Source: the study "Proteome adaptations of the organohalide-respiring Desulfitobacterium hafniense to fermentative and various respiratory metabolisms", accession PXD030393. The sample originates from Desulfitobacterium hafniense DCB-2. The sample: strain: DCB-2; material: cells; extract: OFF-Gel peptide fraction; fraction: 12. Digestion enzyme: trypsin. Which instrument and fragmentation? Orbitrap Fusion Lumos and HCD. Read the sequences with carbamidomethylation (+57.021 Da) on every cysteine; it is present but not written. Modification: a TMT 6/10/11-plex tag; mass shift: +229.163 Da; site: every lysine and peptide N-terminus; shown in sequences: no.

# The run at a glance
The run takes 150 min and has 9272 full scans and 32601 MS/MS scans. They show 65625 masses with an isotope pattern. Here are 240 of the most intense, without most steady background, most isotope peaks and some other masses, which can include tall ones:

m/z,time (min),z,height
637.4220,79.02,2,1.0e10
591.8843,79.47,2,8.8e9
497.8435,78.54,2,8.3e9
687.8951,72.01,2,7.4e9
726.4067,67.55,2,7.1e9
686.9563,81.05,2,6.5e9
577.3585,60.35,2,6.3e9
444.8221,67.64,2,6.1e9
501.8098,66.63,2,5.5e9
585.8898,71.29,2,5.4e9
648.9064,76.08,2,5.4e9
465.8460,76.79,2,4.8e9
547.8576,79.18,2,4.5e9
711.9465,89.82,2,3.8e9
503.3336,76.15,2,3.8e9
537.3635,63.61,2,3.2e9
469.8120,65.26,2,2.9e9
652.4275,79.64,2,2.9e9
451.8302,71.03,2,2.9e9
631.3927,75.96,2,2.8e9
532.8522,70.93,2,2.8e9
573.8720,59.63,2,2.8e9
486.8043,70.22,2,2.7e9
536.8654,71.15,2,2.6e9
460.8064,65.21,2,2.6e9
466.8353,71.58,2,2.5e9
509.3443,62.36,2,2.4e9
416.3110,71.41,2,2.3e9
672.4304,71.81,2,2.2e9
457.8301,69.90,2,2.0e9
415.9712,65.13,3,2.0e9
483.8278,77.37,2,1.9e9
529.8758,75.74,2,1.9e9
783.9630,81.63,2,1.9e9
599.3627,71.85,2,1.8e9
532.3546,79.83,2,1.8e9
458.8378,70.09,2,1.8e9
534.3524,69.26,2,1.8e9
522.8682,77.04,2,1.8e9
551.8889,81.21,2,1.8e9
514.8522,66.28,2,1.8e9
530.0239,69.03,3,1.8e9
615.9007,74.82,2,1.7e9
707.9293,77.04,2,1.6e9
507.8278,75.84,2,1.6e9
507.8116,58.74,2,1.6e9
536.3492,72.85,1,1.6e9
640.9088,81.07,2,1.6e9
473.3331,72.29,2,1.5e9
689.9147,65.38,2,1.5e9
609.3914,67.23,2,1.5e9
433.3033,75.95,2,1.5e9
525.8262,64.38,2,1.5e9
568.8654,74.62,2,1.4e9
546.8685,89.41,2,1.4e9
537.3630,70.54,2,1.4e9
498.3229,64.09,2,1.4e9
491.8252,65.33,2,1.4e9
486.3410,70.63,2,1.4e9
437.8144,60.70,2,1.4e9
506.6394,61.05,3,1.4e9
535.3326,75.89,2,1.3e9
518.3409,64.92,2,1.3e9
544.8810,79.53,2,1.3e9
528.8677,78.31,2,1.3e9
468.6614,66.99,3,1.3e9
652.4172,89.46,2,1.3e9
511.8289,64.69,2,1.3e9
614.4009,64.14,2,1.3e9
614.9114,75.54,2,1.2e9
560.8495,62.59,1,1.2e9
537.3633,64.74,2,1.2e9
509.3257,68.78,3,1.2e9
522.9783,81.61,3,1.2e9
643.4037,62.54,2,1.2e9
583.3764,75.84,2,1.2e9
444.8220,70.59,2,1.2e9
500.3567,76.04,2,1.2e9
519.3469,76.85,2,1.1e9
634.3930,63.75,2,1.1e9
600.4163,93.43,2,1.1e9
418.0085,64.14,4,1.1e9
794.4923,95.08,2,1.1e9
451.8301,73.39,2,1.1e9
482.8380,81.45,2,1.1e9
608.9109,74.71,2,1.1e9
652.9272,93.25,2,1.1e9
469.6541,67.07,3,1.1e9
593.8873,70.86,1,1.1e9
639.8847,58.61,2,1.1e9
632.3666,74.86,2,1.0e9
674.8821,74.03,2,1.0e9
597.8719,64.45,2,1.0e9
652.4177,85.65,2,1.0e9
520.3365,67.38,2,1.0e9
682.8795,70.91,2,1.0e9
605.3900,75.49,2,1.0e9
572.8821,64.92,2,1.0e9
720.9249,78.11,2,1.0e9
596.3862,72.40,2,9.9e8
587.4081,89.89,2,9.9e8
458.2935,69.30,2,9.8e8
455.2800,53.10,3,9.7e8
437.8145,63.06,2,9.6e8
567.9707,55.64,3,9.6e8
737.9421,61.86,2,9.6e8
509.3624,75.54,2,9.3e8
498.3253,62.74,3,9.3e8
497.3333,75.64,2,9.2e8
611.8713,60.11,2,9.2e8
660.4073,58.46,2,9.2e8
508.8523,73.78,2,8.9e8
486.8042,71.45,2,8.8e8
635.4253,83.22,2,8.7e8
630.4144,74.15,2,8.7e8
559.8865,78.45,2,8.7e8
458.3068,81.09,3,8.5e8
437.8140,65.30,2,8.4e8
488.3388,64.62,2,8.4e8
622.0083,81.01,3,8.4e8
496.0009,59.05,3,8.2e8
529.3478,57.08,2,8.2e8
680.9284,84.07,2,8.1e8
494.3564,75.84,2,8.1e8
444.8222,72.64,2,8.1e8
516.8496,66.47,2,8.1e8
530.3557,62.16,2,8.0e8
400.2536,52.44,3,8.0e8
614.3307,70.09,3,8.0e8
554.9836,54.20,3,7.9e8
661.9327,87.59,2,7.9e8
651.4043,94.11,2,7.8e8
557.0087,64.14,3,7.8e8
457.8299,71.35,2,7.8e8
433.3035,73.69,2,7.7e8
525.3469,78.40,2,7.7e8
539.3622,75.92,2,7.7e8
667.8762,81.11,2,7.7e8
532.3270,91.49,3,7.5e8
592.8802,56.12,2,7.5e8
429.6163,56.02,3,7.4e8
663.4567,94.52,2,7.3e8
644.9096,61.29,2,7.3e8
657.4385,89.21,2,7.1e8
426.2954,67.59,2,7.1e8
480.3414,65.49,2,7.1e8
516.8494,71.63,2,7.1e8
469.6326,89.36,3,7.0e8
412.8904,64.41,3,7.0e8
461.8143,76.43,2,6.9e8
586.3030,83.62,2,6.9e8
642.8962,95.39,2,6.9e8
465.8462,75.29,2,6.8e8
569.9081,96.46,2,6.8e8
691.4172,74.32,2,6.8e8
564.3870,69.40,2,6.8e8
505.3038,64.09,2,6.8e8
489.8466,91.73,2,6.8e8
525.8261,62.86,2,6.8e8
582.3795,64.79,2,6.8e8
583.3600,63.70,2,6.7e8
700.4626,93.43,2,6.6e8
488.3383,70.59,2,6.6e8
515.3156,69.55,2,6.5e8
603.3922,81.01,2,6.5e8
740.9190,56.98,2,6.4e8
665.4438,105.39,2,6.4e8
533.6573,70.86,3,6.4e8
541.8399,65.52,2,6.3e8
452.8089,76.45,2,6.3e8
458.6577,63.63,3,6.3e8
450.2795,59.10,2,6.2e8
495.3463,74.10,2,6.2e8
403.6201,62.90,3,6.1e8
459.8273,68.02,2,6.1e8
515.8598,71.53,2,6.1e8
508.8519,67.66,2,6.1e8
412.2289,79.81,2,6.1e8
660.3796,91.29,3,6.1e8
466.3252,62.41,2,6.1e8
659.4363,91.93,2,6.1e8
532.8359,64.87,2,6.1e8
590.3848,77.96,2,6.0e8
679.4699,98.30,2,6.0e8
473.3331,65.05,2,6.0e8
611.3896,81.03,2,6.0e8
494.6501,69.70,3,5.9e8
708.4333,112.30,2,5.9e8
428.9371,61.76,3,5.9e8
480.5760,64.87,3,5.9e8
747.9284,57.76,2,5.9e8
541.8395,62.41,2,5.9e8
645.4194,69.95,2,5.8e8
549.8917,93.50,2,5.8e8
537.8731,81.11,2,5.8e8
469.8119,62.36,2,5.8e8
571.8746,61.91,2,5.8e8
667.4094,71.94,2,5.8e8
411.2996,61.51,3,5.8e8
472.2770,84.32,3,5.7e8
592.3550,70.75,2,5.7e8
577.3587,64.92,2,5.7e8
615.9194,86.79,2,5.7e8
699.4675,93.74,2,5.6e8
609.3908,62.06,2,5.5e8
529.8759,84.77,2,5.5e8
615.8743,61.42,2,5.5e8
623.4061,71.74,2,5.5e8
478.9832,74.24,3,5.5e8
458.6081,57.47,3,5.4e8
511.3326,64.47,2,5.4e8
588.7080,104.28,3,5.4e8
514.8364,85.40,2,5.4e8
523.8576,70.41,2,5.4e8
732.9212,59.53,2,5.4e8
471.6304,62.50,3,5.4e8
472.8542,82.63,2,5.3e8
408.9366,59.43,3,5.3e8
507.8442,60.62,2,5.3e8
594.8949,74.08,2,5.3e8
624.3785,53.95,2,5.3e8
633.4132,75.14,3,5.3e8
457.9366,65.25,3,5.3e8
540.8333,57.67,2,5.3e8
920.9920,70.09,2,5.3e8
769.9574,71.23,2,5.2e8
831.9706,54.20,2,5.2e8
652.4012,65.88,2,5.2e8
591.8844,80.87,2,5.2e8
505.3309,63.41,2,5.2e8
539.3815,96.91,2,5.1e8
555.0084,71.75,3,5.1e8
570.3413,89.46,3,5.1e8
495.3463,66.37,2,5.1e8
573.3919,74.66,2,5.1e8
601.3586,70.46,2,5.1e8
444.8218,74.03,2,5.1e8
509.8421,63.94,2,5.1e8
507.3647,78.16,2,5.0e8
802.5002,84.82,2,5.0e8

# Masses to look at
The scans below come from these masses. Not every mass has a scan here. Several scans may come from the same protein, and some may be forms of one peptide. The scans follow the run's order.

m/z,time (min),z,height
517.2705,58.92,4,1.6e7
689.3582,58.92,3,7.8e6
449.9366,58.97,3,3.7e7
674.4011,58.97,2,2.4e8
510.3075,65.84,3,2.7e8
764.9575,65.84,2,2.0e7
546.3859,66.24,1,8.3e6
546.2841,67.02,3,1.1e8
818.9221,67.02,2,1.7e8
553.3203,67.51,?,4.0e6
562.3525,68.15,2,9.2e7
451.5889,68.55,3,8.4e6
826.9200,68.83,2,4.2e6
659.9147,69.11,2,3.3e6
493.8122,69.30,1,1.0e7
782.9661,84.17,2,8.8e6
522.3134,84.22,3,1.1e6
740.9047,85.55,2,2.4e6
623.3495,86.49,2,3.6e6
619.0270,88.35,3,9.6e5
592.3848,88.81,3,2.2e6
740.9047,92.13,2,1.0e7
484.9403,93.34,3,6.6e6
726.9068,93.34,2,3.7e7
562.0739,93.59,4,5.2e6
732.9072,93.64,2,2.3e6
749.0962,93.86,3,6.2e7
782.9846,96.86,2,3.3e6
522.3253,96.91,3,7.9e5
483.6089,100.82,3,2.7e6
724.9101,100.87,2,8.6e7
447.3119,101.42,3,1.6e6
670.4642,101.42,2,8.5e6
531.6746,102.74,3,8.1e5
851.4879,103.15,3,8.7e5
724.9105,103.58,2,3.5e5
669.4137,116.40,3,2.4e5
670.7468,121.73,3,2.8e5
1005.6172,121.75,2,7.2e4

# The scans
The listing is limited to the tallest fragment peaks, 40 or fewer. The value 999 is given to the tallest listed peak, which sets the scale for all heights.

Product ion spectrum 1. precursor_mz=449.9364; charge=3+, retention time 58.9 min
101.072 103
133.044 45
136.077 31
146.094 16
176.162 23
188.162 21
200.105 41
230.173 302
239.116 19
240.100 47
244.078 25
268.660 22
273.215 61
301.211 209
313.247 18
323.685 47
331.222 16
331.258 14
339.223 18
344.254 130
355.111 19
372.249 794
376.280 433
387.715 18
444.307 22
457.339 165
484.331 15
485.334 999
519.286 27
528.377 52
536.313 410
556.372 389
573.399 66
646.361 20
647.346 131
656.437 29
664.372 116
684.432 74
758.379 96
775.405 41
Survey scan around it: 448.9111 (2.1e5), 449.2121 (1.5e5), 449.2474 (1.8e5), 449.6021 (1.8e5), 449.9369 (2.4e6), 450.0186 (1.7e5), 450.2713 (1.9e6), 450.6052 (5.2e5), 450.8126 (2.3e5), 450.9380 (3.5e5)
Proposed peptide: AALAQQCK (prob. 99%)
From: Uroporphyrinogen decarboxylase (URO-D) domain-containing protein (Dhaf_0721, B8FVZ9)
Fragment annotation: 101.072 Q immonium, 133.044 C(cam) immonium, 200.105 int. AQ, 230.173 cleaved tag, 268.660 y2²⁺, 273.215 a1, 301.211 b1, 344.254 a2, 372.249 b2, 376.280 y1, 457.339 a3, 485.334 b3, 519.286 y2-NH3, 528.377 a4, 536.313 y2, 556.372 b4, 646.361 y3-H2O, 647.346 y3-NH3, 656.437 a5, 664.372 y3, 684.432 b5, 775.405 y4-NH3

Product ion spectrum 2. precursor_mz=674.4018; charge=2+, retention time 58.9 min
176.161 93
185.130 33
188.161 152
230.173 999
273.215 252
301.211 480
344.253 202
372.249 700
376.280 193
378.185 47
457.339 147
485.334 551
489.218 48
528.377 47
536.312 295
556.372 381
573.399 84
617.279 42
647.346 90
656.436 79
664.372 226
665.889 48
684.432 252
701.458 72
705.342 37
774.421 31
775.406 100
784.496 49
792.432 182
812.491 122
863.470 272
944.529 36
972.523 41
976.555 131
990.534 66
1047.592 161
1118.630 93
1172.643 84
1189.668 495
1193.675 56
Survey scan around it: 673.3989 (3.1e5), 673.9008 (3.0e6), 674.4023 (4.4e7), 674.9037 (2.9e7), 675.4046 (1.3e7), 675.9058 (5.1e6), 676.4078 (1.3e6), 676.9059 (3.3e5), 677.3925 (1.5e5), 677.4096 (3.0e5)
The same neutral mass as scan 1, at another charge and at about the same time. The peaks in common include scan 1's b1, b2, b3, b4, b5, y1, y2 and y3.
Proposed peptide: AALAQQCK (prob. 99%)
From: Uroporphyrinogen decarboxylase (URO-D) domain-containing protein (Dhaf_0721, B8FVZ9)
Fragment annotation: 185.130 int. AL, 230.173 cleaved tag, 273.215 a1, 301.211 b1, 344.253 a2, 372.249 b2, 376.280 y1, 457.339 a3, 485.334 b3, 528.377 a4, 536.312 y2, 556.372 b4, 647.346 y3-NH3, 656.436 a5, 664.372 y3, 665.889 prec-NH3²⁺, 684.432 b5, 774.421 y4-H2O, 775.406 y4-NH3, 784.496 a6, 792.432 y4, 812.491 b6, 863.470 y5, 944.529 a7, 972.523 b7, 976.555 y6, 1047.592 y7

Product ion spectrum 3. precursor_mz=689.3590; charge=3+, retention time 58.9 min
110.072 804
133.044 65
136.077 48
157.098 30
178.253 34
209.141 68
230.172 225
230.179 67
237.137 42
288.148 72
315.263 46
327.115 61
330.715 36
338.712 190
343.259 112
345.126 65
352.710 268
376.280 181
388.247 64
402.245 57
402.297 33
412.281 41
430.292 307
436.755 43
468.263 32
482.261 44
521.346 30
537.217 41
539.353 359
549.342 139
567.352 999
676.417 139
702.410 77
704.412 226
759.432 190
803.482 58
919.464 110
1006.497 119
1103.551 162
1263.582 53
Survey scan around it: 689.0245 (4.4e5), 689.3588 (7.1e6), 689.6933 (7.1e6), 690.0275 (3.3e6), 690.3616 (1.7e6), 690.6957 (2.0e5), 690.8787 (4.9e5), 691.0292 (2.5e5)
Proposed peptide: LSHHVCPSCGYYK (prob. 99%)
From: Large ribosomal subunit protein bL32 (rpmF, B8FRT0)
Fragment annotation: 110.072 H immonium, 133.044 C(cam) immonium, 136.077 Y immonium, 209.141 int. HV-CO, 230.172 cleaved tag, 237.137 int. HV, 315.263 a1, 327.115 int. CPS-H2O, 343.259 b1, 345.126 int. CPS, 352.710 b4²⁺, 376.280 y1, 402.245 b5²⁺, 402.297 a2, 412.281 b2-H2O, 430.292 b2, 482.261 b6²⁺, 539.353 a3, 549.342 b3-H2O, 567.352 b3, 676.417 a4, 702.410 y3, 704.412 b4, 759.432 y4, 803.482 b5, 919.464 y5, 1006.497 y6, 1103.551 y7, 1263.582 y8

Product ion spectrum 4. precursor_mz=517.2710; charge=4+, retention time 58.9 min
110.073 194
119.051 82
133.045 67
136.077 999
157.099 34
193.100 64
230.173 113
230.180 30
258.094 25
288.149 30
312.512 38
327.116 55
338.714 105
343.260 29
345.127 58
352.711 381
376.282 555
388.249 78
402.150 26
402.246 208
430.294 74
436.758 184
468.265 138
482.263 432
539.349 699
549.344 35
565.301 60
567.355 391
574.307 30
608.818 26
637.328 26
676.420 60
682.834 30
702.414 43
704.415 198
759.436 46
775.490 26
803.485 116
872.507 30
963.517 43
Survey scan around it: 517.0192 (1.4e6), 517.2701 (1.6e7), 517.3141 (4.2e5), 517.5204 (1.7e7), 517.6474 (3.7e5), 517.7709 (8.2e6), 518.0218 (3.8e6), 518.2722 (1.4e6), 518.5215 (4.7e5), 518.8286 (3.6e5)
Same neutral mass as scan 3, at another charge and at about the same time. Shared peaks include that scan's b4, b4²⁺, b5, b5²⁺, b6²⁺, y1, y3 and y4.
Proposed peptide: LSHHVCPSCGYYK (prob. 99%)
From: Large ribosomal subunit protein bL32 (rpmF, B8FRT0)
Fragment annotation: 110.073 H immonium, 133.045 C(cam) immonium, 136.077 Y immonium, 230.173 cleaved tag, 258.094 int. CP, 327.116 int. CPS-H2O, 343.260 b1, 345.127 int. CPS, 352.711 b4²⁺, 376.282 y1, 402.150 int. PSCG, 402.246 b5²⁺, 430.294 b2, 482.263 b6²⁺, 539.349 y2, 549.344 b3-H2O, 565.301 b8-H2O²⁺, 567.355 b3, 574.307 b8²⁺, 676.420 a4, 682.834 b10²⁺, 702.414 y3, 704.415 b4, 759.436 y4, 775.490 a5, 803.485 b5, 963.517 b6

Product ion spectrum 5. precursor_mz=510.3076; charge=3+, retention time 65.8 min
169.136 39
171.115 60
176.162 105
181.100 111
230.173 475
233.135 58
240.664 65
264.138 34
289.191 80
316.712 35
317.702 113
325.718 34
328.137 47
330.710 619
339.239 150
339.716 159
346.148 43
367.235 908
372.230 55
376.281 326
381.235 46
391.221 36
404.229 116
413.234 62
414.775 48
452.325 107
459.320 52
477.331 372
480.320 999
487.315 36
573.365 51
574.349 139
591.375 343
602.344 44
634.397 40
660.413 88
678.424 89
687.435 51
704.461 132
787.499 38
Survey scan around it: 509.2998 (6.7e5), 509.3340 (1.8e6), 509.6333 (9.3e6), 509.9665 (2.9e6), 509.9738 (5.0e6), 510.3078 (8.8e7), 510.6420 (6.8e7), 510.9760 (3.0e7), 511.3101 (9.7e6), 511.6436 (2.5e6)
Proposed peptide: HLPTM(ox)LNTK (prob. 99%)
From: Uroporphyrinogen decarboxylase (URO-D) domain-containing protein (Dhaf_0721, B8FVZ9)
Fragment annotation: 230.173 cleaved tag, 240.664 b2²⁺, 289.191 b3²⁺, 328.137 int. PTM(ox)-H2O, 330.710 b4-H2O²⁺, 339.239 a1, 339.716 b4²⁺, 346.148 int. PTM(ox), 367.235 b1, 376.281 y1, 404.229 b5-H2O²⁺, 413.234 b5²⁺, 452.325 a2, 459.320 y2-H2O, 477.331 y2, 480.320 b2, 573.365 y3-H2O, 574.349 y3-NH3, 591.375 y3, 660.413 b4-H2O, 678.424 b4, 687.435 y4-NH3, 704.461 y4, 787.499 y5-CH4SO

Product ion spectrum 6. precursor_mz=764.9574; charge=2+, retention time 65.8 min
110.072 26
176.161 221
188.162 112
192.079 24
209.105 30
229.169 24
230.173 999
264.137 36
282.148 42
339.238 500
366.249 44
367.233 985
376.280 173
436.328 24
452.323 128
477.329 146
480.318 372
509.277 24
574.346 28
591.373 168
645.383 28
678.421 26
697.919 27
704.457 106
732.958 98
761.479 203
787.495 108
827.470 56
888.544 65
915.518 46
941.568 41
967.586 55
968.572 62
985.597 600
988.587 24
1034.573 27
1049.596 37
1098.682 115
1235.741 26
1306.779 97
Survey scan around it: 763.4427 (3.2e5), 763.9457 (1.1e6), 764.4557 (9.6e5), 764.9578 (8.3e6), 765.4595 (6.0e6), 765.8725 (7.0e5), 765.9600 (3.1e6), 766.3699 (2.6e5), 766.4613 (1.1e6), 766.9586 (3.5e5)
Same neutral mass as scan 5, in a different charge state and at about the same time. Shared peaks include scan 5's b1, b2, b4, y1, y2, y3 and y4.
Proposed peptide: HLPTM(ox)LNTK (prob. 99%)
From: Uroporphyrinogen decarboxylase (URO-D) domain-containing protein (Dhaf_0721, B8FVZ9)
Fragment annotation: 110.072 H immonium, 230.173 cleaved tag, 339.238 a1, 367.233 b1, 376.280 y1, 452.323 a2, 477.329 y2, 480.318 b2, 574.346 y3-NH3, 591.373 y3, 678.421 b4, 704.457 y4, 732.958 prec-CH4SO²⁺, 787.495 y5-CH4SO, 888.544 y6-CH4SO, 985.597 y7-CH4SO, 988.587 b7-CH4SO, 1034.573 b7-H2O, 1049.596 y7, 1098.682 y8-CH4SO

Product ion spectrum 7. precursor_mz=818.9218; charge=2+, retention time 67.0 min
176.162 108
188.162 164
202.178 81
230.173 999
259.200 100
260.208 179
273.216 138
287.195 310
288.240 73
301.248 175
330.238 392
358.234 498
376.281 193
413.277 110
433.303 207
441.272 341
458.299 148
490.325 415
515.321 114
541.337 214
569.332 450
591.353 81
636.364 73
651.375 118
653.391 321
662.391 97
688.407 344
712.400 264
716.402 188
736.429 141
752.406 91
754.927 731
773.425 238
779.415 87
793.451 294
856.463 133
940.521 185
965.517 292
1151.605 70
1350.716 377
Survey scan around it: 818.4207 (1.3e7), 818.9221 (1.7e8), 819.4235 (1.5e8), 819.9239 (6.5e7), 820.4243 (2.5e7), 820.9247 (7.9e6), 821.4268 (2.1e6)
Proposed peptide: GAM(ox)QFGM(ox)YGGK (prob. 99%)
From: Uroporphyrinogen decarboxylase (URO-D) domain-containing protein (Dhaf_0721, B8FVZ9)
Fragment annotation: 230.173 cleaved tag, 259.200 a1, 287.195 b1, 330.238 a2, 358.234 b2, 376.281 y1, 433.303 y2, 441.272 b3-CH4SO, 490.325 y3, 569.332 b4-CH4SO, 636.364 y4-NH3, 653.391 y4, 716.402 b5-CH4SO, 736.429 y5-CH4SO, 773.425 b6-CH4SO, 793.451 y6-CH4SO, 940.521 y7-CH4SO

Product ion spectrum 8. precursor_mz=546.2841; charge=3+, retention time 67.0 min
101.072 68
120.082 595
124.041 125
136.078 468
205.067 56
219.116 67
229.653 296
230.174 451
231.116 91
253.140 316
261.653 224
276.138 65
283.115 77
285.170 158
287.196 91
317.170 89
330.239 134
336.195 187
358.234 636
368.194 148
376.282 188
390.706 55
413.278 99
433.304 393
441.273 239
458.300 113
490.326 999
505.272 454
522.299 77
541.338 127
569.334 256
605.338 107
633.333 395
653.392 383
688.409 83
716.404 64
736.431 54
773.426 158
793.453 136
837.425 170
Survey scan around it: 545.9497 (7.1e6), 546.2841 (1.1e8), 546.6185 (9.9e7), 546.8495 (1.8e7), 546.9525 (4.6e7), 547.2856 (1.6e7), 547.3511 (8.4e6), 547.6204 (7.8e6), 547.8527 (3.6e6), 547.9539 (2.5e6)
Same neutral mass as scan 7, in a different charge state and at about the same time. The peaks in common include that scan's b1, b2, y1, y2, y3 and y4.
Proposed peptide: GAM(ox)QFGM(ox)YGGK (prob. 99%)
From: Uroporphyrinogen decarboxylase (URO-D) domain-containing protein (Dhaf_0721, B8FVZ9)
Fragment annotation: 101.072 Q immonium, 120.082 F immonium, 136.078 Y immonium, 205.067 int. GM(ox), 230.174 cleaved tag, 276.138 int. QF, 287.196 b1, 330.239 a2, 358.234 b2, 376.282 y1, 433.304 y2, 441.273 b3-CH4SO, 490.326 y3, 505.272 b3, 569.334 b4-CH4SO, 605.338 a4, 633.333 b4, 653.392 y4, 716.404 b5-CH4SO, 736.431 y5-CH4SO, 773.426 b6-CH4SO, 793.453 y6-CH4SO, 837.425 b6

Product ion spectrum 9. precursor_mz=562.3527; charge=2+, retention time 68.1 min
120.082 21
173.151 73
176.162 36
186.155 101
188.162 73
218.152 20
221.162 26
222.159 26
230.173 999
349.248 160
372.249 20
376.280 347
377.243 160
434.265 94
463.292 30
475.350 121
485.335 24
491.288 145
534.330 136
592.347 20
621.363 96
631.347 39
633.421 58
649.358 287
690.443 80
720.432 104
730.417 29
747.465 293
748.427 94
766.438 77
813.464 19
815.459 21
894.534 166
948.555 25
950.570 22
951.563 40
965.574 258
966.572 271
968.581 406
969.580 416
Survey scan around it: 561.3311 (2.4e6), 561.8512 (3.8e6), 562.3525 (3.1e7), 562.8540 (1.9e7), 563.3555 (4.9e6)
Proposed peptide: FGGSLGK (prob. 50%); anything else (prob. 50%)
From: Uncharacterized protein (Dhaf_0560, B8FUY1), if the peptide is right
Fragment annotation: 120.082 F immonium, 230.173 cleaved tag, 349.248 a1, 376.280 y1, 377.243 b1, 434.265 b2, 463.292 a3, 491.288 b3, 633.421 y4, 690.443 y5, 720.432 a6, 730.417 b6-H2O, 747.465 y6, 748.427 b6

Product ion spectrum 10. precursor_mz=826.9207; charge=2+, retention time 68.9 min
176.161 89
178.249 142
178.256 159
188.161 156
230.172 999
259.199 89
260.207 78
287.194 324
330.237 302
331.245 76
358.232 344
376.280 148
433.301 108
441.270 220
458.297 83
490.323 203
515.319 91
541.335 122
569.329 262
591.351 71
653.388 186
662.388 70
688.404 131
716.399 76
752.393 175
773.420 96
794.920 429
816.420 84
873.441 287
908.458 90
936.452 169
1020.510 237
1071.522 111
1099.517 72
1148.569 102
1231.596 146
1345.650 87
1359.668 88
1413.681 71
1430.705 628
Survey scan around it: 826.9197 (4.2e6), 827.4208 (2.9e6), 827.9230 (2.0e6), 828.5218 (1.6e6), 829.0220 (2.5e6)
Against scan 8, this peptide measures about 16.00 Da heavier. The peaks in common include that scan's b1, b2, y1, y2, y3 and y4.
Proposed peptide: GAM(ox)QFGM(diox)YGGK (prob. 90%)
From: Uroporphyrinogen decarboxylase (URO-D) domain-containing protein (Dhaf_0721, B8FVZ9)
Fragment annotation: 230.172 cleaved tag, 259.199 a1, 287.194 b1, 330.237 a2, 358.232 b2, 376.280 y1, 433.301 y2, 441.270 b3-CH4SO, 490.323 y3, 569.329 b4-CH4SO, 653.388 y4, 716.399 b5-CH4SO, 773.420 b6-CH4SO, 794.920 prec-CH4SO²⁺, 816.420 y5, 873.441 y6, 936.452 b7-CH4SO, 1020.510 y7, 1099.517 b8-CH4SO, 1148.569 y8

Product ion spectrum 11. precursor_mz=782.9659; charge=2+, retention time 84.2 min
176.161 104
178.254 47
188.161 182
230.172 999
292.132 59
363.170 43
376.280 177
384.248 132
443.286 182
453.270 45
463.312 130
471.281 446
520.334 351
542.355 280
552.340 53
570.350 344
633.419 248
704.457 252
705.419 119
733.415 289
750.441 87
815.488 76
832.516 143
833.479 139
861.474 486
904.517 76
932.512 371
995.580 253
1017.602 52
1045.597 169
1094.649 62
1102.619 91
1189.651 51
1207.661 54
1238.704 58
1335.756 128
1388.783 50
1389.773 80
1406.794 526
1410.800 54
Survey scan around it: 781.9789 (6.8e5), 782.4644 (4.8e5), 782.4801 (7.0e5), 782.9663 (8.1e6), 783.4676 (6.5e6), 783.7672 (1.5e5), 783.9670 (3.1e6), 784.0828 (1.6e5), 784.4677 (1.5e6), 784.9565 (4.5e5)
Proposed peptide: PGSVYQALGSK (prob. 99%)
From: Uroporphyrinogen decarboxylase (URO-D) domain-containing protein (Dhaf_0721, B8FVZ9)
Fragment annotation: 230.172 cleaved tag, 292.132 int. YQ, 363.170 int. YQA, 376.280 y1, 384.248 b2, 443.286 a3, 453.270 b3-H2O, 463.312 y2, 471.281 b3, 520.334 y3, 542.355 a4, 552.340 b4-H2O, 570.350 b4, 633.419 y4, 704.457 y5, 705.419 a5, 733.415 b5, 815.488 y6-NH3, 832.516 y6, 833.479 a6, 861.474 b6, 904.517 a7, 932.512 b7, 995.580 y7, 1017.602 a8, 1045.597 b8, 1094.649 y8, 1102.619 b9, 1189.651 b10, 1238.704 y10

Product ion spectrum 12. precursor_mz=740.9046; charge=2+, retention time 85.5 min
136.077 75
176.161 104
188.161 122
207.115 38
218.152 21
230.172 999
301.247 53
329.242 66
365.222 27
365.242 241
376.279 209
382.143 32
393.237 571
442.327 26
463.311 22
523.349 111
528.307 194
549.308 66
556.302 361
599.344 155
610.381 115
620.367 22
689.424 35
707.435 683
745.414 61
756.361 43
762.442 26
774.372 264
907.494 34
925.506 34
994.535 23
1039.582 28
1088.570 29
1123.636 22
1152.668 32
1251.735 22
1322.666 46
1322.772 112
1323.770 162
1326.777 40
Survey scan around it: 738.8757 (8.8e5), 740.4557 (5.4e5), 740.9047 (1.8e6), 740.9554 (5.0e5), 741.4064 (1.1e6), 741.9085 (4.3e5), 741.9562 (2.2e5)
Proposed peptide: YYW(diox)PSFK (prob. 90%)
From: Uroporphyrinogen decarboxylase (URO-D) domain-containing protein (Dhaf_0721, B8FVZ9)
Fragment annotation: 136.077 Y immonium, 230.172 cleaved tag, 365.242 a1, 376.279 y1, 382.143 int. YW(diox), 393.237 b1, 523.349 y2, 528.307 a2, 556.302 b2, 610.381 y3, 689.424 y4-H2O, 707.435 y4, 756.361 b3-H2O, 774.372 b3, 907.494 y5-H2O, 925.506 y5, 1088.570 y6

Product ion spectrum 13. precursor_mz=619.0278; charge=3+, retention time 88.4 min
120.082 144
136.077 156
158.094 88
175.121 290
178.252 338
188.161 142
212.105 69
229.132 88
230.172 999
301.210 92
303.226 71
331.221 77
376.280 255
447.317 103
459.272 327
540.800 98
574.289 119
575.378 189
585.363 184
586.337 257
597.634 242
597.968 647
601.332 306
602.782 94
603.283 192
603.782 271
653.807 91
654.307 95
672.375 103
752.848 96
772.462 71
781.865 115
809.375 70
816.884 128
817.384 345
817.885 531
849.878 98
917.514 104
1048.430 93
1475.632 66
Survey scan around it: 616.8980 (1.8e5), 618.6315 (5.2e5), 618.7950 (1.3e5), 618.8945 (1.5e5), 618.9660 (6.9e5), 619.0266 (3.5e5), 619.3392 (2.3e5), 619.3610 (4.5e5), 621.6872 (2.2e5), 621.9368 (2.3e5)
Proposed peptide: ALNGFGQVTYGAAK (prob. 90%)
From: Extracellular solute-binding protein family 5 (Dhaf_2550, B8FV68)
Fragment annotation: 120.082 F immonium, 136.077 Y immonium, 230.172 cleaved tag, 301.210 b1, 376.280 y1, 447.317 y2, 575.378 y4, 585.363 b4, 917.514 b7

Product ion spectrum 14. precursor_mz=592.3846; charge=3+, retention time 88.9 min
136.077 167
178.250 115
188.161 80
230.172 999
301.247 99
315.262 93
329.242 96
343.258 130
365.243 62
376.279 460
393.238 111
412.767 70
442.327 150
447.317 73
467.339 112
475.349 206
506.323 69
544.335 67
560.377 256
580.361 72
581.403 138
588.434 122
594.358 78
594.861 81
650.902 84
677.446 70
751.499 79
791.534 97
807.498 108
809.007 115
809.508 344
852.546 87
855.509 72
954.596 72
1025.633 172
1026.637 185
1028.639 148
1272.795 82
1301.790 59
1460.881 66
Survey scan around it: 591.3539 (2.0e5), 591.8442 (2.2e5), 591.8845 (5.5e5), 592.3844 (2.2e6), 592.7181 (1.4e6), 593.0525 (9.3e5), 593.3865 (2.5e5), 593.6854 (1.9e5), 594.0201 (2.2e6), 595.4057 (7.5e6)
Proposed peptide: IVRPEVTYLVK (prob. 99%)
From: Extracellular solute-binding protein family 5 (Dhaf_2550, B8FV68)
Fragment annotation: 136.077 Y immonium, 230.172 cleaved tag, 315.262 a1, 343.258 b1, 376.279 y1, 412.767 b5²⁺, 442.327 b2, 475.349 y2, 580.361 y8-H2O²⁺, 581.403 b3-NH3, 588.434 y3, 594.358 b8²⁺, 594.861 b8²⁺ 13C, 650.902 b9²⁺, 751.499 y4, 807.498 b5-NH3, 852.546 y5

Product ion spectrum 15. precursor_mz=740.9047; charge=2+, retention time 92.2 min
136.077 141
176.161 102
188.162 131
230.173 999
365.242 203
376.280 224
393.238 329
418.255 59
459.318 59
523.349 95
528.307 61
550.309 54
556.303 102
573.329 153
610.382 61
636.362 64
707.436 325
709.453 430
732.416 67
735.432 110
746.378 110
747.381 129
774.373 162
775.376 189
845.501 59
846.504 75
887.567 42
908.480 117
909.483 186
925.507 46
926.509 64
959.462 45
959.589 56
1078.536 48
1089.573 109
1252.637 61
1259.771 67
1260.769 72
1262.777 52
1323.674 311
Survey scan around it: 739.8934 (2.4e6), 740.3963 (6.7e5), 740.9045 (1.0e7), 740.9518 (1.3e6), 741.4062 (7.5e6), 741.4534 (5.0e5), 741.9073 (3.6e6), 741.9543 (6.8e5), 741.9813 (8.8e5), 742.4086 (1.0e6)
Same precursor as scan 12, but 7 min later. Recurring here: that scan's b1, b2, b3, y1, y2, y3, y4 and y5.
Proposed peptide: YYW(diox)PSFK (prob. 90%)
From: Uroporphyrinogen decarboxylase (URO-D) domain-containing protein (Dhaf_0721, B8FVZ9)
Fragment annotation: 136.077 Y immonium, 230.173 cleaved tag, 365.242 a1, 376.280 y1, 393.238 b1, 523.349 y2, 528.307 a2, 556.303 b2, 610.382 y3, 707.436 y4, 746.378 a3, 774.373 b3, 908.480 y5-NH3, 925.507 y5

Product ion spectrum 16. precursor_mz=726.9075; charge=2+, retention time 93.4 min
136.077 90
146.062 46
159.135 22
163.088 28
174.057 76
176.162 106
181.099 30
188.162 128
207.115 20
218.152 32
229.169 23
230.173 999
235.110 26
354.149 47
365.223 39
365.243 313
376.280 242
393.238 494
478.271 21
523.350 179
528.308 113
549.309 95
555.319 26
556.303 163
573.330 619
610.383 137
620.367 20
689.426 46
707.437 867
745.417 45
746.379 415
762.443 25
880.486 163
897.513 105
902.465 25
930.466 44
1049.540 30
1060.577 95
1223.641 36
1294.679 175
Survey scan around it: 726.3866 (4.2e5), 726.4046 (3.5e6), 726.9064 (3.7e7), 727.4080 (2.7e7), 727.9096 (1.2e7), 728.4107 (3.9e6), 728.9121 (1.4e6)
Compared with scan 12, this peptide measures about 27.99 Da lighter. Recurring here: scan 12's b1, b2, y1, y2, y3 and y4. Moved by the same mass: scan 12's b3 to 746.379, y5 to 897.513, y6 to 1060.577.
Proposed peptide: YYW(kyn)PSFK (prob. 90%)
From: Uroporphyrinogen decarboxylase (URO-D) domain-containing protein (Dhaf_0721, B8FVZ9)
Fragment annotation: 136.077 Y immonium, 207.115 int. SF-CO, 230.173 cleaved tag, 235.110 int. SF, 354.149 int. YW(kyn), 365.243 a1, 376.280 y1, 393.238 b1, 523.350 y2, 528.308 a2, 556.303 b2, 610.383 y3, 689.426 y4-H2O, 707.437 y4, 746.379 b3, 880.486 y5-NH3, 897.513 y5, 902.465 a5, 930.466 b5, 1060.577 y6

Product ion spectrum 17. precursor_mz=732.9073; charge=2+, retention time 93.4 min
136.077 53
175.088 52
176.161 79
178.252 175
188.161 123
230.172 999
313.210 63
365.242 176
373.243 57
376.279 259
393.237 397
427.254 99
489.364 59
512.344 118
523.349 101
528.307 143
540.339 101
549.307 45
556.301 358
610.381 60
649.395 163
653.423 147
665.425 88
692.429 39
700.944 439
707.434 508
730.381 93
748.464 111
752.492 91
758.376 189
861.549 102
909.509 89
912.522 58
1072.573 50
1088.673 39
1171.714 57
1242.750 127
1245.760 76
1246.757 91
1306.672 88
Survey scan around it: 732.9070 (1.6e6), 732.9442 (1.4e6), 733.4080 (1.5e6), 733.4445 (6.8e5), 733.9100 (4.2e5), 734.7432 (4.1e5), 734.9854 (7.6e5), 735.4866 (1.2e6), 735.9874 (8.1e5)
Relative to scan 16, this peptide measures about 12.00 Da heavier. Shared peaks include that scan's b1, b2, y1, y2, y3 and y4. Shifted by that mass: scan 16's b3 to 758.376, y5 to 909.509, y6 to 1072.573.
Proposed peptide: YYW(ox)PSFK (prob. 90%)
From: Uroporphyrinogen decarboxylase (URO-D) domain-containing protein (Dhaf_0721, B8FVZ9)
Fragment annotation: 136.077 Y immonium, 230.172 cleaved tag, 365.242 a1, 376.279 y1, 393.237 b1, 523.349 y2, 528.307 a2, 556.301 b2, 610.381 y3, 707.434 y4, 730.381 a3, 758.376 b3, 909.509 y5, 1072.573 y6

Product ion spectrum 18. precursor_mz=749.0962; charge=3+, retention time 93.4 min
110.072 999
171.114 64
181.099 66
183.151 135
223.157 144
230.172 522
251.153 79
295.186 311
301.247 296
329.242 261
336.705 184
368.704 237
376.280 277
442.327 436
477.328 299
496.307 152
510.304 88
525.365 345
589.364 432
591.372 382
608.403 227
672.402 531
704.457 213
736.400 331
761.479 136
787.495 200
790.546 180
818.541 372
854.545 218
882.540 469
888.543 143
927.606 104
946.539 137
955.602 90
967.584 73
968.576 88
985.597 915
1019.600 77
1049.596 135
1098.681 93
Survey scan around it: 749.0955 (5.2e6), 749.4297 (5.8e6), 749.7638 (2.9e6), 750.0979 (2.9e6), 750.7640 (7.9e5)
Against scan 5, this peptide measures about 716.37 Da heavier. The peaks in common include that scan's y1, y2, y3 and y4.
Proposed peptide: VLMM(diox)PLHLPTM(ox)LNTK (prob. 55%); VLM(diox)MPLHLPTM(ox)LNTK (prob. 25%); VLMM(diox)PLHLP(ox)TMLNTK (prob. 5%)
From: Uroporphyrinogen decarboxylase (URO-D) domain-containing protein (Dhaf_0721, B8FVZ9)
Fragment annotation (top candidate): 110.072 H immonium, 230.172 cleaved tag, 301.247 a1, 329.242 b1, 376.280 y1, 442.327 b2, 477.328 y2, 591.372 y3, 704.457 y4, 736.400 b4, 787.495 y5-CH4SO, 888.543 y6-CH4SO, 946.539 b6, 985.597 y7-CH4SO, 1049.596 y7, 1098.681 y8-CH4SO

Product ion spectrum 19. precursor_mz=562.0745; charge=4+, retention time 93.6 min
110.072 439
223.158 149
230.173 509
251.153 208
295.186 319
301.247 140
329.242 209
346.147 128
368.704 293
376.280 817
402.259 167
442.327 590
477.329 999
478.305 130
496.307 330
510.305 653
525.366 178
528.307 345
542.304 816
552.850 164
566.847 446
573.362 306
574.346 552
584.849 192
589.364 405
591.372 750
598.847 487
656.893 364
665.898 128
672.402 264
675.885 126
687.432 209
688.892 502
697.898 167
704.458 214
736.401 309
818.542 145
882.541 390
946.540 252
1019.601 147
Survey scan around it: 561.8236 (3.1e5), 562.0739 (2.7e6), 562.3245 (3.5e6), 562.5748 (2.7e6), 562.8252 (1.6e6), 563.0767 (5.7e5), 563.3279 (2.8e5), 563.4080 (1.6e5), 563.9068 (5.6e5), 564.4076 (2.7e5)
Compared with scan 5, the neutral mass is about 716.37 Da heavier. The peaks in common include scan 5's y1, y2, y3 and y4. Shifted by that mass, divided by the ion's charge: that scan's b2²⁺ to 598.847 (b8²⁺ here), b4²⁺ to 697.898 (b10²⁺ here).
Proposed peptide: VLMM(diox)PLHLPTM(ox)LNTK (prob. 75%); VLM(diox)MPLHLPTM(ox)LNTK (prob. 15%)
From: Uroporphyrinogen decarboxylase (URO-D) domain-containing protein (Dhaf_0721, B8FVZ9)
Fragment annotation (top candidate): 110.072 H immonium, 223.158 int. LH-CO, 230.173 cleaved tag, 251.153 int. LH, 301.247 a1, 329.242 b1, 346.147 int. PTM(ox), 376.280 y1, 442.327 b2, 477.329 y2, 542.304 b7²⁺, 573.362 y3-H2O, 574.346 y3-NH3, 591.372 y3, 598.847 b8²⁺, 687.432 y4-NH3, 688.892 b10-H2O²⁺, 697.898 b10²⁺, 704.458 y4, 736.401 b4, 946.540 b6

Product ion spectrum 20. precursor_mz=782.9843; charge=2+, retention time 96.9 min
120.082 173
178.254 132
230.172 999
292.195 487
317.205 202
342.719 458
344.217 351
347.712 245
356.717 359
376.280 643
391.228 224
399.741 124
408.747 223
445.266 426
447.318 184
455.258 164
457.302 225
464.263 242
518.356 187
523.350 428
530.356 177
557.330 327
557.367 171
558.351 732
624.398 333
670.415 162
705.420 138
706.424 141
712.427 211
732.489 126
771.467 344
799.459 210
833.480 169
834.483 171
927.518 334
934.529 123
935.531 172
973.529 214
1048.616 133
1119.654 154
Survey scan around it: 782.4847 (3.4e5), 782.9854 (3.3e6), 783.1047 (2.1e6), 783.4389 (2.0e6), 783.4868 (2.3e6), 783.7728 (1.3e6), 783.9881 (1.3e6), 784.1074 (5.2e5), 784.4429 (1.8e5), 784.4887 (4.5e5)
Proposed peptide: SQLFQTLAAK (prob. 99%)
From: Uncharacterized protein (Dhaf_1151, B8G0Z5)
Fragment annotation: 120.082 F immonium, 230.172 cleaved tag, 317.205 b1, 376.280 y1, 445.266 b2, 447.318 y2, 518.356 y3, 530.356 a3, 558.351 b3, 705.420 b4, 732.489 y5, 833.480 b5, 834.483 b5 13C, 934.529 b6

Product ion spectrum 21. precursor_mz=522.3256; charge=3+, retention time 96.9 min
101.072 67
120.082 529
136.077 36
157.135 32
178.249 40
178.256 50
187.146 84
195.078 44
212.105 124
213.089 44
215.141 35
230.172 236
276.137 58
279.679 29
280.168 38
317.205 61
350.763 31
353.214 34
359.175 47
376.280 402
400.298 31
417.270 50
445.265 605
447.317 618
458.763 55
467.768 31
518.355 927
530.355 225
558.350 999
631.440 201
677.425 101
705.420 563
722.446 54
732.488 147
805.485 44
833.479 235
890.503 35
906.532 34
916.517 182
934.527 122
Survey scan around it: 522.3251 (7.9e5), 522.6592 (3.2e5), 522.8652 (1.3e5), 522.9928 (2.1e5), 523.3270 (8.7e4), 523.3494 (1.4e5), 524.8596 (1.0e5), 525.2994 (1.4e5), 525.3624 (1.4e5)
Same neutral mass as scan 20, in a different charge state and at about the same time. Recurring here: that scan's b3, b4, b5, b6, y1, y2, y3 and y5.
Proposed peptide: SQLFQTLAAK (prob. 99%)
From: Uncharacterized protein (Dhaf_1151, B8G0Z5)
Fragment annotation: 101.072 Q immonium, 120.082 F immonium, 187.146 int. TL-CO, 215.141 int. TL, 230.172 cleaved tag, 276.137 int. FQ, 317.205 b1, 376.280 y1, 417.270 a2, 445.265 b2, 447.317 y2, 518.355 y3, 530.355 a3, 558.350 b3, 631.440 y4, 677.425 a4, 705.420 b4, 732.488 y5, 805.485 a5, 833.479 b5, 906.532 a6, 916.517 b6-H2O, 934.527 b6

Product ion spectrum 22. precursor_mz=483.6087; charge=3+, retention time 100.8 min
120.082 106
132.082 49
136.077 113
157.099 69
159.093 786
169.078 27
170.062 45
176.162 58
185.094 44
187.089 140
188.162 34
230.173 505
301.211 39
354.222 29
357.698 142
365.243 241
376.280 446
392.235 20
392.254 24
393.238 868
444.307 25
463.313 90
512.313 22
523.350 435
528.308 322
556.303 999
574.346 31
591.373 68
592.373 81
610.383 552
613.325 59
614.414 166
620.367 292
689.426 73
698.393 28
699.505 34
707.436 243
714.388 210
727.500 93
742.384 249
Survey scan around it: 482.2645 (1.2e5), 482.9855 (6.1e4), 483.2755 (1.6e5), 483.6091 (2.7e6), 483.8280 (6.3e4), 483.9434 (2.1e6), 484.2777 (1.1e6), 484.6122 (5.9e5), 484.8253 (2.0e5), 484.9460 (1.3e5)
Against scan 16, the neutral mass is about 4.00 Da lighter. Recurring here: scan 16's b1, b2, y1, y2, y3 and y4. Moved by the same mass: scan 16's b3 to 742.384.
Proposed peptide: YYWPSFK (prob. 99%)
From: Uroporphyrinogen decarboxylase (URO-D) domain-containing protein (Dhaf_0721, B8FVZ9)
Fragment annotation: 120.082 F immonium, 136.077 Y immonium, 157.099 int. PS-CO, 159.093 W immonium, 185.094 int. PS, 230.173 cleaved tag, 354.222 y4²⁺, 365.243 a1, 376.280 y1, 393.238 b1, 523.350 y2, 528.308 a2, 556.303 b2, 592.373 y3-H2O, 610.383 y3, 689.426 y4-H2O, 707.436 y4, 714.388 a3, 742.384 b3

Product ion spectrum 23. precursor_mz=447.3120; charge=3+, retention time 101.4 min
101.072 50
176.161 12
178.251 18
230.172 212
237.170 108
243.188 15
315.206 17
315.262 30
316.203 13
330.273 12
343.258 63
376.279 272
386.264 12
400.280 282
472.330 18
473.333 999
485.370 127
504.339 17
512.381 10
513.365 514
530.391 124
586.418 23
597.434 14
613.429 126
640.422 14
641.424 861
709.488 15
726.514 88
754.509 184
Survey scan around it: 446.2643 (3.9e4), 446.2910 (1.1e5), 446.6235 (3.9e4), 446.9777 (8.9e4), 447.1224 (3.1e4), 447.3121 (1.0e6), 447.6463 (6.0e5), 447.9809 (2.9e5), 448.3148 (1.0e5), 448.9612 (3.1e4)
Proposed peptide: LGIQIIPK (prob. 99%)
From: Extracellular solute-binding protein family 5 (Dhaf_2550, B8FV68)
Fragment annotation: 101.072 Q immonium, 230.172 cleaved tag, 237.170 y2²⁺, 315.262 a1, 343.258 b1, 376.279 y1, 400.280 b2, 473.333 y2, 485.370 a3, 513.365 b3, 586.418 y3, 613.429 a4, 641.424 b4, 726.514 a5, 754.509 b5

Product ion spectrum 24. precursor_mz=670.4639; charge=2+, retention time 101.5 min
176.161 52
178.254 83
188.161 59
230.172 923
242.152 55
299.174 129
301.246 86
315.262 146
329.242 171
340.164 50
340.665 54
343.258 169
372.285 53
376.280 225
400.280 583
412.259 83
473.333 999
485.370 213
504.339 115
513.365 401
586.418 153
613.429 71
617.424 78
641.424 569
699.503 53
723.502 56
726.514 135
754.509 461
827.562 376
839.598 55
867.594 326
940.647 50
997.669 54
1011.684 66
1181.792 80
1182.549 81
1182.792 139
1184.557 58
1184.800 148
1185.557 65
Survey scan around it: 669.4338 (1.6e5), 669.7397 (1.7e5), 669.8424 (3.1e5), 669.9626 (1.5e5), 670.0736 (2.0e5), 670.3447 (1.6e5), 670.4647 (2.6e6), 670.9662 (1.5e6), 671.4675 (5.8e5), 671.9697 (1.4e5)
The same neutral mass as scan 23, at another charge and at about the same time. The peaks in common include scan 23's b1, b2, b3, b4, b5, y1, y2 and y3.
Proposed peptide: LGIQIIPK (prob. 99%)
From: Extracellular solute-binding protein family 5 (Dhaf_2550, B8FV68)
Fragment annotation: 230.172 cleaved tag, 242.152 int. IQ, 299.174 int. GIQ, 315.262 a1, 343.258 b1, 372.285 a2, 376.280 y1, 400.280 b2, 412.259 int. GIQI, 473.333 y2, 485.370 a3, 513.365 b3, 586.418 y3, 613.429 a4, 641.424 b4, 699.503 y4, 726.514 a5, 754.509 b5, 827.562 y5, 839.598 a6, 867.594 b6, 940.647 y6, 997.669 y7

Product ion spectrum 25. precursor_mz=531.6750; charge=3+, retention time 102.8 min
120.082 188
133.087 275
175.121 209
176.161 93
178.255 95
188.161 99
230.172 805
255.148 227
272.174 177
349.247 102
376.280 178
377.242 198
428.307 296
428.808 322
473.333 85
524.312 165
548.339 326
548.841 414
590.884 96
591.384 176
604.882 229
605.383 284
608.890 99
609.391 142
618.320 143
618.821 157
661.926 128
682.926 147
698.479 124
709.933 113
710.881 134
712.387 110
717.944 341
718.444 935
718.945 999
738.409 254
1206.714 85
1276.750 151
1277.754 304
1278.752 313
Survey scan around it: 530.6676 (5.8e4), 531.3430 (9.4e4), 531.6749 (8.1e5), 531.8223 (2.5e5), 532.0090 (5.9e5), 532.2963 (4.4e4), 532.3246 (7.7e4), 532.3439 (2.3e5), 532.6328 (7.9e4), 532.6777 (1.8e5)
Proposed peptide: FFVDKILPR (prob. 99%)
From: Uroporphyrinogen decarboxylase (URO-D) domain-containing protein (Dhaf_0721, B8FVZ9)
Fragment annotation: 120.082 F immonium, 175.121 y1, 230.172 cleaved tag, 255.148 y2-NH3, 272.174 y2, 349.247 a1, 377.242 b1, 428.307 y5²⁺, 428.808 y5²⁺ 13C, 524.312 b2, 548.339 b5²⁺, 548.841 b5²⁺ 13C, 604.882 b6²⁺, 605.383 b6²⁺ 13C, 608.890 y8²⁺, 609.391 y8²⁺ 13C, 738.409 b4

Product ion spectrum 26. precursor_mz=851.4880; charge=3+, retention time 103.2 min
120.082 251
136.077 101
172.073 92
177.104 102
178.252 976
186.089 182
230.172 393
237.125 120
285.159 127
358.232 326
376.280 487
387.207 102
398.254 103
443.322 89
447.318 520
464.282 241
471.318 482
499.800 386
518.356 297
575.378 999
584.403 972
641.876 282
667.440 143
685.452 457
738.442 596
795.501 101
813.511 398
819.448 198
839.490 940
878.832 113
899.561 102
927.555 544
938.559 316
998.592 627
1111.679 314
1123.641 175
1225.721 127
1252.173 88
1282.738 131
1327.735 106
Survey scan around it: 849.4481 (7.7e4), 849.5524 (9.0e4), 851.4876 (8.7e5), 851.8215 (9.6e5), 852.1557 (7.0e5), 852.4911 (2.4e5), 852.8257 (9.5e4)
Against scan 13, this peptide measures about 697.38 Da heavier. The peaks in common include scan 13's y1, y2 and y4. Moved by the same mass: scan 13's b1 to 998.592 (b7 here), b4 to 1282.738 (b10 here).
Proposed peptide: QLITQNALNGFGQVTYGAAK (prob. 99%)
From: Extracellular solute-binding protein family 5 (Dhaf_2550, B8FV68)
Fragment annotation: 120.082 F immonium, 136.077 Y immonium, 172.073 int. NG, 186.089 int. NA, 230.172 cleaved tag, 285.159 int. LNG, 358.232 b1, 376.280 y1, 443.322 a2, 447.318 y2, 471.318 b2, 518.356 y3, 575.378 y4, 584.403 b3, 667.440 b4-H2O, 685.452 b4, 738.442 y5, 795.501 b5-H2O, 813.511 b5, 839.490 y6, 899.561 a6, 927.555 b6, 938.559 y7, 998.592 b7, 1111.679 b8, 1123.641 y9, 1225.721 b9, 1282.738 b10, 1327.735 y11

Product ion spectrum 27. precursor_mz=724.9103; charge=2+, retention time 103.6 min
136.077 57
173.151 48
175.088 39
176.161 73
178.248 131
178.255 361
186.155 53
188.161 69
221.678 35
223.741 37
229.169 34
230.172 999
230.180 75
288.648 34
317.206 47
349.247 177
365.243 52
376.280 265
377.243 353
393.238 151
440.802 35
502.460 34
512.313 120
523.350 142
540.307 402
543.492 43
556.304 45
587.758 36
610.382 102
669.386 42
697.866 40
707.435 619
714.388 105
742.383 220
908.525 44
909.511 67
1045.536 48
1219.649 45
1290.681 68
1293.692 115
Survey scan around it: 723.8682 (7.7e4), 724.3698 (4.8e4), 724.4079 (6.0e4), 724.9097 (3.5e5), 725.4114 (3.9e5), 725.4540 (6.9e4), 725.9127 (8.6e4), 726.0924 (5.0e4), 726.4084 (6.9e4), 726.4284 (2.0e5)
Same neutral mass as scan 22, at another charge, but 3 min later. The peaks in common include scan 22's b1, b2, b3, y1, y2, y3 and y4.
Proposed peptide: YYWPSFK (prob. 99%)
From: Uroporphyrinogen decarboxylase (URO-D) domain-containing protein (Dhaf_0721, B8FVZ9)
Fragment annotation: 136.077 Y immonium, 230.172 cleaved tag, 365.243 a1, 376.280 y1, 393.238 b1, 523.350 y2, 556.304 b2, 610.382 y3, 707.435 y4, 714.388 a3, 742.383 b3

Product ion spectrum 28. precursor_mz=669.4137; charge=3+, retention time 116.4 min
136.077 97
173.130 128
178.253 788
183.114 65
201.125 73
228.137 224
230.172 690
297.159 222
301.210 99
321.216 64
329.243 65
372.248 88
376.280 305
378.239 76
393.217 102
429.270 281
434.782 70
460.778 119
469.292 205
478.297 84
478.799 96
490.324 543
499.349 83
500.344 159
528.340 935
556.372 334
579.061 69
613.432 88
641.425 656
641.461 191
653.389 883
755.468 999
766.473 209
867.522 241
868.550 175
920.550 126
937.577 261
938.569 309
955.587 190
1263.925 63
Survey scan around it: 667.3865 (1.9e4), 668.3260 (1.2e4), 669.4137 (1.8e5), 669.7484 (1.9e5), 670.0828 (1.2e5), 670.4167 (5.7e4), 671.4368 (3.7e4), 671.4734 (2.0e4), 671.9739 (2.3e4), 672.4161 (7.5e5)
Proposed peptide: AAGVLNISLATLYNK (prob. 99%)
From: PAS modulated sigma54 specific transcriptional regulator, Fis family (Dhaf_2971, B8FYS1)
Fragment annotation: 136.077 Y immonium, 173.130 int. IS-CO, 183.114 int. IS-H2O, 201.125 int. IS, 228.137 int. LN, 230.172 cleaved tag, 301.210 b1, 372.248 b2, 376.280 y1, 429.270 b3, 460.778 y6-H2O²⁺, 490.324 y2, 500.344 a4, 528.340 b4, 613.432 a5, 641.425 b5, 653.389 y3, 755.468 b6, 766.473 y4, 867.522 y5, 868.550 b7, 920.550 y6-H2O, 937.577 b8-H2O, 955.587 b8

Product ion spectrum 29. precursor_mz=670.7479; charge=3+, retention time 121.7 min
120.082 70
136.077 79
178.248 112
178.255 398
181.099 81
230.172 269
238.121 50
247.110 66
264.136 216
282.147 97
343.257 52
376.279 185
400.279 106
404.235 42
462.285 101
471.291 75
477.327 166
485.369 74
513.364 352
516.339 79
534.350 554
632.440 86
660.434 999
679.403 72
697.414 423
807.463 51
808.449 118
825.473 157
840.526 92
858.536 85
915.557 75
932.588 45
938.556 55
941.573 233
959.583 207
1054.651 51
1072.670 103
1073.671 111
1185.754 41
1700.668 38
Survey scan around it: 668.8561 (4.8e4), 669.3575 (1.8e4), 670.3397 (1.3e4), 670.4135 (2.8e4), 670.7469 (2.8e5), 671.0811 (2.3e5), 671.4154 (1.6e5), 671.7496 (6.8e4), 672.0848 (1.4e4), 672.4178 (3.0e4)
Proposed peptide: IGLFPTTLLQYGTK (prob. 99%)
From: Uroporphyrinogen decarboxylase (URO-D) domain-containing protein (Dhaf_0721, B8FVZ9)
Fragment annotation: 120.082 F immonium, 136.077 Y immonium, 230.172 cleaved tag, 343.257 b1, 376.279 y1, 400.279 b2, 404.235 y5-H2O²⁺, 477.327 y2, 485.369 a3, 513.364 b3, 516.339 y3-H2O, 534.350 y3, 632.440 a4, 660.434 b4, 679.403 y4-H2O, 697.414 y4, 807.463 y5-H2O, 808.449 y5-NH3, 825.473 y5, 840.526 b6-H2O, 858.536 b6, 938.556 y6, 941.573 b7-H2O, 959.583 b7, 1054.651 b8-H2O, 1072.670 b8, 1073.671 b8 13C, 1185.754 b9

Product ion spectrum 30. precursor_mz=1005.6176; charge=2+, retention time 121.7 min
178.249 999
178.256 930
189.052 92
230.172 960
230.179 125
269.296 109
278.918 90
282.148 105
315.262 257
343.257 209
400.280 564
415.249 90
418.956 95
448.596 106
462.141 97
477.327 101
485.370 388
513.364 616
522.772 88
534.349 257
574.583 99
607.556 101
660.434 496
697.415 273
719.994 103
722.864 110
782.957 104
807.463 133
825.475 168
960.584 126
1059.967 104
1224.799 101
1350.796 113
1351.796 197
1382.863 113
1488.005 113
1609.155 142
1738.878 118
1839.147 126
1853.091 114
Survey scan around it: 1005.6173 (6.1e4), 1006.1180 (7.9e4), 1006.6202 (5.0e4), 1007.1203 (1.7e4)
The same neutral mass as scan 29, at another charge and at about the same time. The peaks in common include that scan's b1, b2, b3, b4, y2, y3, y4 and y5.
Proposed peptide: IGLFPTTLLQYGTK (prob. 99%)
From: Uroporphyrinogen decarboxylase (URO-D) domain-containing protein (Dhaf_0721, B8FVZ9)
Fragment annotation: 230.172 cleaved tag, 315.262 a1, 343.257 b1, 400.280 b2, 477.327 y2, 485.370 a3, 513.364 b3, 534.349 y3, 660.434 b4, 697.415 y4, 807.463 y5-H2O, 825.475 y5, 1350.796 y10

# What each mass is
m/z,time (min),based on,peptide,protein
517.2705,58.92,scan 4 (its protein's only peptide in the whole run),LSHHVCPSCGYYK,rpmF (rests on one peptide)
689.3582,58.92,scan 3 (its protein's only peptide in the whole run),LSHHVCPSCGYYK,rpmF (rests on one peptide)
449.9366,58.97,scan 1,AALAQQCK,Uroporphyrinogen decarboxylase (URO-D) domain-containing protein (B8FVZ9)
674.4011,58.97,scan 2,AALAQQCK,Uroporphyrinogen decarboxylase (URO-D) domain-containing protein (B8FVZ9)
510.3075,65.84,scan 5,HLPTM(ox)LNTK,Uroporphyrinogen decarboxylase (URO-D) domain-containing protein (B8FVZ9)
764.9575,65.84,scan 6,HLPTM(ox)LNTK,Uroporphyrinogen decarboxylase (URO-D) domain-containing protein (B8FVZ9)
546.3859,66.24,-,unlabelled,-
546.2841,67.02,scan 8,GAM(ox)QFGM(ox)YGGK,Uroporphyrinogen decarboxylase (URO-D) domain-containing protein (B8FVZ9)
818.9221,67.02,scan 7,GAM(ox)QFGM(ox)YGGK,Uroporphyrinogen decarboxylase (URO-D) domain-containing protein (B8FVZ9)
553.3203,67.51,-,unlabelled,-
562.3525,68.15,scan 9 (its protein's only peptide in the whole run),FGGSLGK (uncertain),"Uncharacterized protein (B8FUY1), if the peptide is right (rests on one peptide)"
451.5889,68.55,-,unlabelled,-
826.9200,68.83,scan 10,GAM(ox)QFGM(diox)YGGK,Uroporphyrinogen decarboxylase (URO-D) domain-containing protein (B8FVZ9)
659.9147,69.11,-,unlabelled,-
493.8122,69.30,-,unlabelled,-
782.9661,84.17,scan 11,PGSVYQALGSK,Uroporphyrinogen decarboxylase (URO-D) domain-containing protein (B8FVZ9)
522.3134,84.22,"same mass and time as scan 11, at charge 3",PGSVYQALGSK,Uroporphyrinogen decarboxylase (URO-D) domain-containing protein (B8FVZ9)
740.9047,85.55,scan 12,YYW(diox)PSFK,Uroporphyrinogen decarboxylase (URO-D) domain-containing protein (B8FVZ9)
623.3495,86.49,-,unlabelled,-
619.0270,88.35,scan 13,ALNGFGQVTYGAAK,Extracellular solute-binding protein family 5 (B8FV68)
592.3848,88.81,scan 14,IVRPEVTYLVK,Extracellular solute-binding protein family 5 (B8FV68)
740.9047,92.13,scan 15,YYW(diox)PSFK,Uroporphyrinogen decarboxylase (URO-D) domain-containing protein (B8FVZ9)
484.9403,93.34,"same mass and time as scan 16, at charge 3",YYW(kyn)PSFK,Uroporphyrinogen decarboxylase (URO-D) domain-containing protein (B8FVZ9)
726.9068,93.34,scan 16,YYW(kyn)PSFK,Uroporphyrinogen decarboxylase (URO-D) domain-containing protein (B8FVZ9)
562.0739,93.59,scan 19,VLMM(diox)PLHLPTM(ox)LNTK (site uncertain),Uroporphyrinogen decarboxylase (URO-D) domain-containing protein (B8FVZ9)
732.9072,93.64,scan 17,YYW(ox)PSFK,Uroporphyrinogen decarboxylase (URO-D) domain-containing protein (B8FVZ9)
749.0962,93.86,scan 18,VLMM(diox)PLHLPTM(ox)LNTK (site uncertain),Uroporphyrinogen decarboxylase (URO-D) domain-containing protein (B8FVZ9)
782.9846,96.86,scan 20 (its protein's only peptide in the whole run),SQLFQTLAAK,Uncharacterized protein (B8G0Z5) (rests on one peptide)
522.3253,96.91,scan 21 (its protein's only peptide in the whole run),SQLFQTLAAK,Uncharacterized protein (B8G0Z5) (rests on one peptide)
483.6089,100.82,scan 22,YYWPSFK,Uroporphyrinogen decarboxylase (URO-D) domain-containing protein (B8FVZ9)
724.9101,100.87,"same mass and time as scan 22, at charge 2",YYWPSFK,Uroporphyrinogen decarboxylase (URO-D) domain-containing protein (B8FVZ9)
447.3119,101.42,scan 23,LGIQIIPK,Extracellular solute-binding protein family 5 (B8FV68)
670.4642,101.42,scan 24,LGIQIIPK,Extracellular solute-binding protein family 5 (B8FV68)
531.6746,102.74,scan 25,FFVDKILPR,Uroporphyrinogen decarboxylase (URO-D) domain-containing protein (B8FVZ9)
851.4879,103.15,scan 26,QLITQNALNGFGQVTYGAAK,Extracellular solute-binding protein family 5 (B8FV68)
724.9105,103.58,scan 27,YYWPSFK,Uroporphyrinogen decarboxylase (URO-D) domain-containing protein (B8FVZ9)
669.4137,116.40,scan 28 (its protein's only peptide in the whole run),AAGVLNISLATLYNK,"PAS modulated sigma54 specific transcriptional regulator, Fis family (B8FYS1) (rests on one peptide)"
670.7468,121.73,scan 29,IGLFPTTLLQYGTK,Uroporphyrinogen decarboxylase (URO-D) domain-containing protein (B8FVZ9)
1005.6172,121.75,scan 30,IGLFPTTLLQYGTK,Uroporphyrinogen decarboxylase (URO-D) domain-containing protein (B8FVZ9)

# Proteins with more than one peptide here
- Scans 1, 2, 5, 6, 7, 8, 10, 11, 12, 15, 16, 17, 18, 19, 22, 25, 27, 29 and 30: 8 peptides of Uroporphyrinogen decarboxylase (URO-D) domain-containing protein (Dhaf_0721, B8FVZ9). These scans cover residues 78-88, 124-132, 151-161, 167-174, 241-255, 260-266 and 325-338 of its 391 residues.
- Scans 13, 14, 23, 24 and 26: 4 peptides of Extracellular solute-binding protein family 5 (Dhaf_2550, B8FV68). These scans cover residues 300-319, 389-396 and 484-494 of its 523 residues.